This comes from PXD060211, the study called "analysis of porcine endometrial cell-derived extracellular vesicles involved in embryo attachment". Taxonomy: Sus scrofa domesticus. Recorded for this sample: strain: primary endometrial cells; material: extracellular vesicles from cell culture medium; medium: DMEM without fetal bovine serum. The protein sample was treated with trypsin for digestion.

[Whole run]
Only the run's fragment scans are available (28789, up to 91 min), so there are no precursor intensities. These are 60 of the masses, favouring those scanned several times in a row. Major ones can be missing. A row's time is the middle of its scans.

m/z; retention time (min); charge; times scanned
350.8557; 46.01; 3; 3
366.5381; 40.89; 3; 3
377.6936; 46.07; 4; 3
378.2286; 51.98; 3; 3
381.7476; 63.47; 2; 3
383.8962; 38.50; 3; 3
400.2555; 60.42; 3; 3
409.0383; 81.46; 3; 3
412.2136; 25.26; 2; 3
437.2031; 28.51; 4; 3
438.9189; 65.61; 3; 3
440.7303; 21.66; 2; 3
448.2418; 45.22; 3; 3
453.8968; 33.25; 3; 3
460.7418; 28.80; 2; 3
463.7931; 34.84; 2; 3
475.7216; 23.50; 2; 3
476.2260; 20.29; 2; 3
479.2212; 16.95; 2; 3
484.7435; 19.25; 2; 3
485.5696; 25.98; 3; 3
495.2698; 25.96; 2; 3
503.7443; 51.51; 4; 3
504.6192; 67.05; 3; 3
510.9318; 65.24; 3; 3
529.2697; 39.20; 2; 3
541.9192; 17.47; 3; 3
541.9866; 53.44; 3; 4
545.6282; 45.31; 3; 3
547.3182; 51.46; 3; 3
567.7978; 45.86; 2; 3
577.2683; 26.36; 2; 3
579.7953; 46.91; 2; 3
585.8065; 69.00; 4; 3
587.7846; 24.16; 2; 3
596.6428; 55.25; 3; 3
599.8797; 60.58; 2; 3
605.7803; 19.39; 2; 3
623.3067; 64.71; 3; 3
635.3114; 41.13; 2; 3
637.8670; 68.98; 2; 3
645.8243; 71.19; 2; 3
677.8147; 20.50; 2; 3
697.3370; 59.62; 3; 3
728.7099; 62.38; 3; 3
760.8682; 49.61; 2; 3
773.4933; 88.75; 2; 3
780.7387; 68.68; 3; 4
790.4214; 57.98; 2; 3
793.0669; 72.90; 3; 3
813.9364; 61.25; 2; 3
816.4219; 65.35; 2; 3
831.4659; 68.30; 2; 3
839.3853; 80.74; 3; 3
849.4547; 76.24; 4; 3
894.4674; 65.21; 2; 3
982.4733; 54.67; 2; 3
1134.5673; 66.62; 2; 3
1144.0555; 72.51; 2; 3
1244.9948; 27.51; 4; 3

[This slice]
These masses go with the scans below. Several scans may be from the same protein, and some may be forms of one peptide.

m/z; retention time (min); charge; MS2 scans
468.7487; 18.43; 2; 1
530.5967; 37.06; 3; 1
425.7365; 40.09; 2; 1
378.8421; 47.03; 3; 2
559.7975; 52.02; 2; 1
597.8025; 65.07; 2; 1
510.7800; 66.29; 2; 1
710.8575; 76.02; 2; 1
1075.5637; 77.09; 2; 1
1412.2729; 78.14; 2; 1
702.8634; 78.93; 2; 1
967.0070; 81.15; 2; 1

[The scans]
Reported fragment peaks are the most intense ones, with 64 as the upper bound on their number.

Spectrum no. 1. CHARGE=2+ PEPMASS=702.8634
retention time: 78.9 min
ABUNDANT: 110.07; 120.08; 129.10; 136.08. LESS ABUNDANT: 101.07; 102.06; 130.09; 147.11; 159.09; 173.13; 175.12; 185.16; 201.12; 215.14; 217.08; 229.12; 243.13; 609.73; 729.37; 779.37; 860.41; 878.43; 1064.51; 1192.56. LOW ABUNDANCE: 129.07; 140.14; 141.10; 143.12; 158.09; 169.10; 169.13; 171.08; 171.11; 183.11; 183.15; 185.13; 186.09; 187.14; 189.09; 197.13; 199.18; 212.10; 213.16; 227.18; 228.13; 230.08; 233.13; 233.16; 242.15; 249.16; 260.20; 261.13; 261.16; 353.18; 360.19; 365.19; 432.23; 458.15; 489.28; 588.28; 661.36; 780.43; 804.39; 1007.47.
Potential peptides:
1) LVQGFMPYFFR: 99%
Protein: Plasminogen activator inhibitor 1 (SERPINE1, P79335)
Explained peaks: 101.07 is immonium Q, 120.08 is immonium F, 136.08 is immonium Y, 158.09 is y1-NH3, 175.12 is y1, 185.16 is a2, 213.16 is b2, 365.19 is y5++, 588.28 is y9-NH3++, 729.37 is y5, 860.41 is y6, 1007.47 is y7, 1064.51 is y8, 1192.56 is y9

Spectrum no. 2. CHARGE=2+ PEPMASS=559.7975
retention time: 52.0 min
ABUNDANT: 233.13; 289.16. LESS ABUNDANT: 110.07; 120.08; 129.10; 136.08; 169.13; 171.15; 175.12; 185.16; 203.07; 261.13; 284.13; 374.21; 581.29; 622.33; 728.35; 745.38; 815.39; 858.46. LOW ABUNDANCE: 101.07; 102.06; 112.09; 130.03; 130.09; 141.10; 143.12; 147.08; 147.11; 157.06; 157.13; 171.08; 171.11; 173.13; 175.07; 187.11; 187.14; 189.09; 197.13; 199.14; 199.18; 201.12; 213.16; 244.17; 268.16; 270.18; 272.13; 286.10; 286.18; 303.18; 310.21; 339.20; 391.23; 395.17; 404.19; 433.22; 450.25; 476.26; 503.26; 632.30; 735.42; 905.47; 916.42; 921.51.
Potential peptides:
1) M[Oxidation]ILLEVN[Deamidated]NR: 99%
Protein: Arp2/3 complex 34 kDa subunit (ARPC2, A0A4X1UM70)
Explained peaks: 102.06 is immonium E, 112.09 is immonium R-NH3, 175.12 is y1, 197.13 is b2-CH4SO, 233.13 is a2, 261.13 is b2, 272.13 is y2-NH3, 289.16 is y2, 310.21 is b3-CH4SO, 374.21 is b3, 404.19 is y3, 503.26 is y4, 632.30 is y5, 728.35 is y6-NH3, 745.38 is y6, 858.46 is y7

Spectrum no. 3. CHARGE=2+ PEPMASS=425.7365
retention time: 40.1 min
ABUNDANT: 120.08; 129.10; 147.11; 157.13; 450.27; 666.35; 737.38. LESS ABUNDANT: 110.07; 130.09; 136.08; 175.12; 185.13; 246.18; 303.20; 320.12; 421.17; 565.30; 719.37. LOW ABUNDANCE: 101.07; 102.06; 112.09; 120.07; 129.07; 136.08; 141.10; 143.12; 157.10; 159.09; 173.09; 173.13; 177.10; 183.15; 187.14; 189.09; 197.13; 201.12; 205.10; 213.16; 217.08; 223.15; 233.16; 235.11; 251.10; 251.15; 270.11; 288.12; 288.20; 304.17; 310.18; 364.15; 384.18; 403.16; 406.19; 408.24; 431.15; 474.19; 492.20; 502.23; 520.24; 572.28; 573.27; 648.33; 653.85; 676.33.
Potential peptides:
1) LATDFGVK: 99%
Protein: Plasminogen activator inhibitor 1 (SERPINE1, P79335)
Explained peaks: 120.08 is immonium F, 129.10 is y1-H2O, 130.09 is y1-NH3, 147.11 is y1, 157.10 is internal GV, 157.13 is a2, 173.09 is internal AT, 177.10 is internal FG-CO, 185.13 is b2, 189.09 is internal TD-CO, 205.10 is internal FG, 217.08 is internal TD, 246.18 is y2, 270.11 is internal ATD-H2O, 288.12 is internal ATD, 303.20 is y3, 304.17 is internal FGV, 320.12 is internal DFG, 364.15 is internal TDF, 421.17 is internal TDFG, 450.27 is y4, 565.30 is y5, 648.33 is y6-H2O, 666.35 is y6, 719.37 is y7-H2O, 737.38 is y7

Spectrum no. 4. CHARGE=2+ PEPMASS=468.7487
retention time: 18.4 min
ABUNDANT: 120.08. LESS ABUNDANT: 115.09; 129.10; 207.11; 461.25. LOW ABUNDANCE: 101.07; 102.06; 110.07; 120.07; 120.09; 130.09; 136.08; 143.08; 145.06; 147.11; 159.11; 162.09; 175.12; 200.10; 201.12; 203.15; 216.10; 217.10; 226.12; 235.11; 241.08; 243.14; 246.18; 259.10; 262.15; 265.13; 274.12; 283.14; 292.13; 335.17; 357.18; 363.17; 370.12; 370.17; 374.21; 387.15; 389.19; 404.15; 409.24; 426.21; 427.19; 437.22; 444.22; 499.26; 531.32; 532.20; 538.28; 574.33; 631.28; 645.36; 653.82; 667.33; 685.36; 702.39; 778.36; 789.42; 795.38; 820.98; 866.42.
Potential peptides:
1) FSGAITQGR: 75%
2) another sequence or form: 25%
Explained peaks: 101.07 is immonium Q, 120.08 is immonium F, 145.06 is internal SG, 175.12 is y1, 207.11 is a2, 216.10 is internal SGA, 217.10 is b2-H2O, 235.11 is b2, 274.12 is b3-H2O, 292.13 is b3, 335.17 is a4, 363.17 is b4, 444.22 is y4-NH3, 461.25 is y4, 574.33 is y5, 645.36 is y6, 685.36 is y7-NH3, 702.39 is y7, 789.42 is y8

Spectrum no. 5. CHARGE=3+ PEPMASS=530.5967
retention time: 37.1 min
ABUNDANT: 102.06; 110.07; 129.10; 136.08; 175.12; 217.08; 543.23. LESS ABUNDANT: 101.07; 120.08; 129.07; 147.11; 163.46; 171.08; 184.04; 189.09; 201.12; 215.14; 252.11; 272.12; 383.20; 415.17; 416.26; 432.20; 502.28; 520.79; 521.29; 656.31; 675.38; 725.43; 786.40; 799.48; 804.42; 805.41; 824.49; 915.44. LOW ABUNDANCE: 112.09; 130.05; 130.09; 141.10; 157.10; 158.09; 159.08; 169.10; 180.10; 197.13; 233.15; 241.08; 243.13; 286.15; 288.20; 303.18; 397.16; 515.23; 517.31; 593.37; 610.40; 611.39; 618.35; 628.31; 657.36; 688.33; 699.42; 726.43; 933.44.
Potential peptides:
1) HNYQIEEGTTLQR selected as M+1: 99%
Protein: SLA class II histocompatibility antigen, DQ haplotype C beta chain (P15982)
Explained peaks: 101.07 is immonium Q, 102.06 is immonium E, 110.07 is immonium H, 112.09 is immonium R-NH3, 136.08 is immonium Y, 158.09 is y1-NH3, 175.12 is y1, 252.11 is b2, 272.12 is b4++, 286.15 is y2-NH3, 303.18 is y2, 397.16 is b3-H2O, 415.17 is b3, 416.26 is y3, 515.23 is a4, 517.31 is y4, 543.23 is b4, 618.35 is y5, 628.31 is a5, 656.31 is b5, 657.36 is y6-H2O, 675.38 is y6, 786.40 is y7-H2O, 804.42 is y7, 915.44 is y8-H2O

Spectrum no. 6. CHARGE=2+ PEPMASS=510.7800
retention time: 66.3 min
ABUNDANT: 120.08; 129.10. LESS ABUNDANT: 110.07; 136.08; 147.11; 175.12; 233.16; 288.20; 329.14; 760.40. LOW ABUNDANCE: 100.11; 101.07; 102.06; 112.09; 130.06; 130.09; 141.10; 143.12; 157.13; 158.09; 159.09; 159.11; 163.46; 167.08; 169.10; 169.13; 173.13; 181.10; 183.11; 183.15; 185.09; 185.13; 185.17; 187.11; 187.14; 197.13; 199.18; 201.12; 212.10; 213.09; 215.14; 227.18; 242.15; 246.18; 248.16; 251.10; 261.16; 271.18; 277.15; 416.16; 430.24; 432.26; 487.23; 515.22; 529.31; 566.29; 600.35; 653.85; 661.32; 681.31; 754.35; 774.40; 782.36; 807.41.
Potential peptides:
1) FIVNDWVK: 98%
Protein: a variant or close relative of Plasminogen activator inhibitor 1 (SERPINE1, P79335)
Explained peaks: 120.08 is immonium F, 129.10 is y1-H2O, 130.09 is y1-NH3, 147.11 is y1, 159.09 is immonium W, 233.16 is a2, 246.18 is y2, 261.16 is b2, 329.14 is internal VND, 416.16 is internal NDW, 432.26 is y3, 515.22 is internal VNDW, 760.40 is y6

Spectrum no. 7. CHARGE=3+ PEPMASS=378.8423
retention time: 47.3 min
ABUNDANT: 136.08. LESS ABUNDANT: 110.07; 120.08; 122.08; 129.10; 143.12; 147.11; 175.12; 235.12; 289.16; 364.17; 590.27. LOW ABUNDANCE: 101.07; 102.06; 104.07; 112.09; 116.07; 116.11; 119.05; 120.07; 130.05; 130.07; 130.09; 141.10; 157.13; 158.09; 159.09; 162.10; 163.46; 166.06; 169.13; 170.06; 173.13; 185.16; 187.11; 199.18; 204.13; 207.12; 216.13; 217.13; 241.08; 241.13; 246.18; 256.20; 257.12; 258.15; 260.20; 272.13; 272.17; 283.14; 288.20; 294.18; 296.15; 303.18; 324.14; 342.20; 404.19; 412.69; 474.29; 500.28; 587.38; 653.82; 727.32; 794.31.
Potential peptides:
1) YFPHWDNR: 99%
Protein: Glutaminyl-peptide cyclotransferase (A0A8D0MZQ0)
Explained peaks: 110.07 is immonium H, 112.09 is immonium R-NH3, 120.08 is immonium F, 136.08 is immonium Y, 158.09 is y1-NH3, 159.09 is immonium W, 175.12 is y1, 207.12 is internal PH-CO, 235.12 is internal PH, 272.13 is y2-NH3, 283.14 is a2, 289.16 is y2, 296.15 is internal HW-CO, 324.14 is internal HW, 364.17 is y5++, 404.19 is y3, 412.69 is y6++, 590.27 is y4, 727.32 is y5

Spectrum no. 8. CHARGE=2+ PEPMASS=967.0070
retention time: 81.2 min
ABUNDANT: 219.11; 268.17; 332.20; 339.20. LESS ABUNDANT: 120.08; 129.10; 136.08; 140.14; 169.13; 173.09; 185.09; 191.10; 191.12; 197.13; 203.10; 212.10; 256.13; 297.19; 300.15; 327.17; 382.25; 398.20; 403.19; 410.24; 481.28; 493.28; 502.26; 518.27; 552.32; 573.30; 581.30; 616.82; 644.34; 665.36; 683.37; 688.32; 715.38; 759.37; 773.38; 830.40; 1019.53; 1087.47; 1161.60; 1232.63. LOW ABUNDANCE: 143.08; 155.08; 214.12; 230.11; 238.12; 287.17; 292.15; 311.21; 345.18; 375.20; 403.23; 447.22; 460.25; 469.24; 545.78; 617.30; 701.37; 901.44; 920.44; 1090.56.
Potential peptides:
1) AFLADPSAFVAAAPVAAATTA: 99%
Protein: Large ribosomal subunit protein uL10 (RPLP0, Q29214)
Explained peaks: 120.08 is immonium F, 173.09 is y2-H2O, 191.10 is y2, 191.12 is a2, 214.12 is internal AAA, 219.11 is b2, 238.12 is internal PSA-H2O, 256.13 is internal PSA, 268.17 is internal APV, 292.15 is y3, 300.15 is internal LAD, 332.20 is b3, 339.20 is internal AAPV, 345.18 is y4-H2O, 403.23 is b4, 410.24 is internal PVAAA, 447.22 is internal FLAD, 502.26 is internal PSAFV, 518.27 is b5, 573.30 is internal PSAFVA, 683.37 is y8-H2O, 701.37 is y8, 773.38 is b8, 920.44 is b9, 1019.53 is b10, 1090.56 is b11, 1161.60 is b12, 1232.63 is b13

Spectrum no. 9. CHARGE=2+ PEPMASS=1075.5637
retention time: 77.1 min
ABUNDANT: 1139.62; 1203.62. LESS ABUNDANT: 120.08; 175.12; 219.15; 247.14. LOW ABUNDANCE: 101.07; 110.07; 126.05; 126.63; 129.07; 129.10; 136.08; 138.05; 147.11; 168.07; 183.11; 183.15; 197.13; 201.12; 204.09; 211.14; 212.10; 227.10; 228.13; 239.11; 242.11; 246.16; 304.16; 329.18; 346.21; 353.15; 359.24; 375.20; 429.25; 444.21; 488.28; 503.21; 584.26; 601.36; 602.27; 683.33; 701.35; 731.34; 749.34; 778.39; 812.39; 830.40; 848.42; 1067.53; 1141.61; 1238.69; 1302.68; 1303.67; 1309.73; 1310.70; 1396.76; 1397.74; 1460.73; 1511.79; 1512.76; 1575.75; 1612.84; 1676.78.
Potential peptides:
1) VFVGATDSAVPC[+71.0371]AM[+15.9949]ILELAR: 85%
2) another sequence or form: 15%
Protein: Glutaminyl-peptide cyclotransferase (A0A8D0MZQ0)
Explained peaks: 120.08 is immonium F, 175.12 is y1, 219.15 is a2, 228.13 is internal VGA, 246.16 is y2, 247.14 is b2, 304.16 is internal FVG, 329.18 is internal VGAT, 346.21 is b3, 359.24 is y3, 375.20 is internal FVGA, 488.28 is y4, 601.36 is y5, 830.40 is b9-H2O, 848.42 is b9, 1139.62 is y10-CH4SO, 1203.62 is y10, 1238.69 is y11-CH4SO, 1302.68 is y11, 1309.73 is y12-CH4SO, 1396.76 is y13-CH4SO, 1511.79 is y14-CH4SO, 1612.84 is y15-CH4SO

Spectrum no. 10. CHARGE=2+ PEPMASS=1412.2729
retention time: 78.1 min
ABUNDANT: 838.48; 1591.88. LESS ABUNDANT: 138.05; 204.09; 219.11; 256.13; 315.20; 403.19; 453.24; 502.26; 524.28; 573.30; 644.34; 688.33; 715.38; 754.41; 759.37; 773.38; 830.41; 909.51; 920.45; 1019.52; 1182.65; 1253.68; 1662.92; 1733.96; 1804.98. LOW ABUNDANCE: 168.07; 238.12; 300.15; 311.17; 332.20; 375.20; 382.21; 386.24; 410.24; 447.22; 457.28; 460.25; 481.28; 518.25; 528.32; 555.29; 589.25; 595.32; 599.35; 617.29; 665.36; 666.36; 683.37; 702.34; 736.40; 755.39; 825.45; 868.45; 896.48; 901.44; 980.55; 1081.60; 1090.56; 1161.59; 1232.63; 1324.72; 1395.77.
Against scan 8, the neutral mass is about 890.53 Da heavier. Shared peaks include that scan's b3, b5, b8, b9, b10, b11, b12 and b13. Shifted by that mass: scan 8's y8 to 1591.88 (y19 here).
Potential peptides:
1) AFLADPSAFVAAAPVAAATTAAPAAAAAAPAK: 90%
Protein: Large ribosomal subunit protein uL10 (RPLP0, Q29214)
Explained peaks: 219.11 is b2, 238.12 is internal PSA-H2O, 256.13 is internal PSA, 300.15 is internal LAD, 311.17 is internal AAAP, 315.20 is y3, 332.20 is b3, 382.21 is internal PAAAA, 386.24 is y4, 403.19 is internal PSAF, 410.24 is internal PVAAA, 447.22 is internal FLAD, 453.24 is internal PAAAAA, 457.28 is y5, 502.26 is internal PSAFV, 518.25 is b5, 528.32 is y6, 573.30 is internal PSAFVA, 599.35 is y7, 702.34 is b7, 773.38 is b8, 838.48 is y10, 909.51 is y11, 920.45 is b9, 980.55 is y12, 1019.52 is b10, 1081.60 is y13, 1090.56 is b11, 1161.59 is b12, 1182.65 is y14, 1232.63 is b13, 1253.68 is y15, 1324.72 is y16, 1395.77 is y17, 1591.88 is y19, 1662.92 is y20, 1733.96 is y21, 1804.98 is y22

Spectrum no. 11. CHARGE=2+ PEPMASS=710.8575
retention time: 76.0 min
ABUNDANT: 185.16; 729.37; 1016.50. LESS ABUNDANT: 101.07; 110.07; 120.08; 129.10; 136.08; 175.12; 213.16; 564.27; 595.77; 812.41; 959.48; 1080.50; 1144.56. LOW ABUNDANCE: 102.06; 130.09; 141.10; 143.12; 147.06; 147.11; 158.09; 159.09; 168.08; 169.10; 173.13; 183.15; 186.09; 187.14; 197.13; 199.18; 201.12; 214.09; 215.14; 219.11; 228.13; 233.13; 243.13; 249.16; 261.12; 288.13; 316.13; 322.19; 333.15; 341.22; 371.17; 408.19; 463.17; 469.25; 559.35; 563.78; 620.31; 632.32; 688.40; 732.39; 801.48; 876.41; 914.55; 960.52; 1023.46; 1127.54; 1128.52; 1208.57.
Compared with scan 1, the neutral mass is about 15.99 Da heavier. Recurring here: that scan's b2, y1 and y5. Shifted by that mass: scan 1's y6 to 876.41, y7 to 1023.46, y8 to 1080.50, y9 to 1208.57.
Potential peptides:
1) LVQGFM[Oxidation]PYFFR: 99%
Protein: Plasminogen activator inhibitor 1 (SERPINE1, P79335)
Explained peaks: 101.07 is immonium Q, 120.08 is immonium F, 136.08 is immonium Y, 158.09 is y1-NH3, 175.12 is y1, 185.16 is a2, 186.09 is internal QG, 213.16 is b2, 228.13 is internal VQ, 233.13 is internal PY-CO, 261.12 is internal PY, 322.19 is y2, 333.15 is internal QGF, 341.22 is b3, 408.19 is internal PYF, 469.25 is y3, 632.32 is y4, 729.37 is y5, 812.41 is y6-CH4SO, 876.41 is y6, 959.48 is y7-CH4SO, 1016.50 is y8-CH4SO, 1023.46 is y7, 1080.50 is y8, 1144.56 is y9-CH4SO, 1208.57 is y9

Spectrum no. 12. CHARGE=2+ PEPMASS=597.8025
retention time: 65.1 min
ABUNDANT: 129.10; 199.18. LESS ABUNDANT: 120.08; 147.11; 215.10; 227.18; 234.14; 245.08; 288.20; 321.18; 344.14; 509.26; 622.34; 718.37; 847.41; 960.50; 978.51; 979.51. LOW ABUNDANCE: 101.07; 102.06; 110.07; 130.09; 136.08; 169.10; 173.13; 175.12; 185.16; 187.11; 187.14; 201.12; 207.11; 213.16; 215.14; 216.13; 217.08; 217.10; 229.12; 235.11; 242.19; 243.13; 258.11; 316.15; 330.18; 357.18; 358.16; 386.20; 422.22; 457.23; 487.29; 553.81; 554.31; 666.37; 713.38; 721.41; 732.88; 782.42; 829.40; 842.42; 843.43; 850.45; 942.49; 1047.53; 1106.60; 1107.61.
Potential peptides:
1) FSLESEVDLR: 99%
Protein: Plasminogen activator inhibitor 1 (SERPINE1, P79335)
Explained peaks: 102.06 is immonium E, 120.08 is immonium F, 175.12 is y1, 207.11 is a2, 235.11 is b2, 288.20 is y2, 316.15 is internal SEV, 330.18 is b3-H2O, 344.14 is internal EVD, 386.20 is y3-NH3, 457.23 is internal EVDL, 718.37 is y6, 829.40 is y7-H2O, 847.41 is y7, 942.49 is y8-H2O, 960.50 is y8, 1047.53 is y9
Probable co-eluting peptide: IIVDELKQEVISTSSK [z=3] - 147.11 is y1, 227.18 is b2, 234.14 is y2, 321.18 is y3, 422.22 is y4, 509.26 is y5, 622.34 is y6, 721.41 is y7, 850.45 is y8, 978.51 is y9, 1106.60 is y10

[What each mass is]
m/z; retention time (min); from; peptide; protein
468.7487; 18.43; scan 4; FSGAITQGR (uncertain); -
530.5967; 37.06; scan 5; HNYQIEEGTTLQR selected as M+1; SLA class II histocompatibility antigen, DQ haplotype C beta chain (P15982)
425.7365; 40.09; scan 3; LATDFGVK; SERPINE1
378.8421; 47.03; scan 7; YFPHWDNR; Glutaminyl-peptide cyclotransferase (A0A8D0MZQ0)
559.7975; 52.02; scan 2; M[Oxidation]ILLEVN[Deamidated]NR; ARPC2
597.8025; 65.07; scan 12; FSLESEVDLR; SERPINE1
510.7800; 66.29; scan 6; FIVNDWVK; a variant or close relative of SERPINE1
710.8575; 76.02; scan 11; LVQGFM[Oxidation]PYFFR; SERPINE1
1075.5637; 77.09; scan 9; VFVGATDSAVPC[+71.0371]AM[+15.9949]ILELAR; Glutaminyl-peptide cyclotransferase (A0A8D0MZQ0)
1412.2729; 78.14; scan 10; AFLADPSAFVAAAPVAAATTAAPAAAAAAPAK; RPLP0
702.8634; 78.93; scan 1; LVQGFMPYFFR; SERPINE1
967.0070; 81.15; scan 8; AFLADPSAFVAAAPVAAATTA; RPLP0

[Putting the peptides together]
- Scans 1, 3, 6, 11 and 12: 4 peptides of Plasminogen activator inhibitor 1 (SERPINE1, P79335) or of its close relatives.
- Scans 7 and 9: 2 peptides of Glutaminyl-peptide cyclotransferase (A0A8D0MZQ0). These scans cover residues 145-172 of its 361 residues.
- Scans 8 and 10: 2 peptides of Large ribosomal subunit protein uL10 (RPLP0, Q29214). These scans cover residues 267-298 of its 318 residues.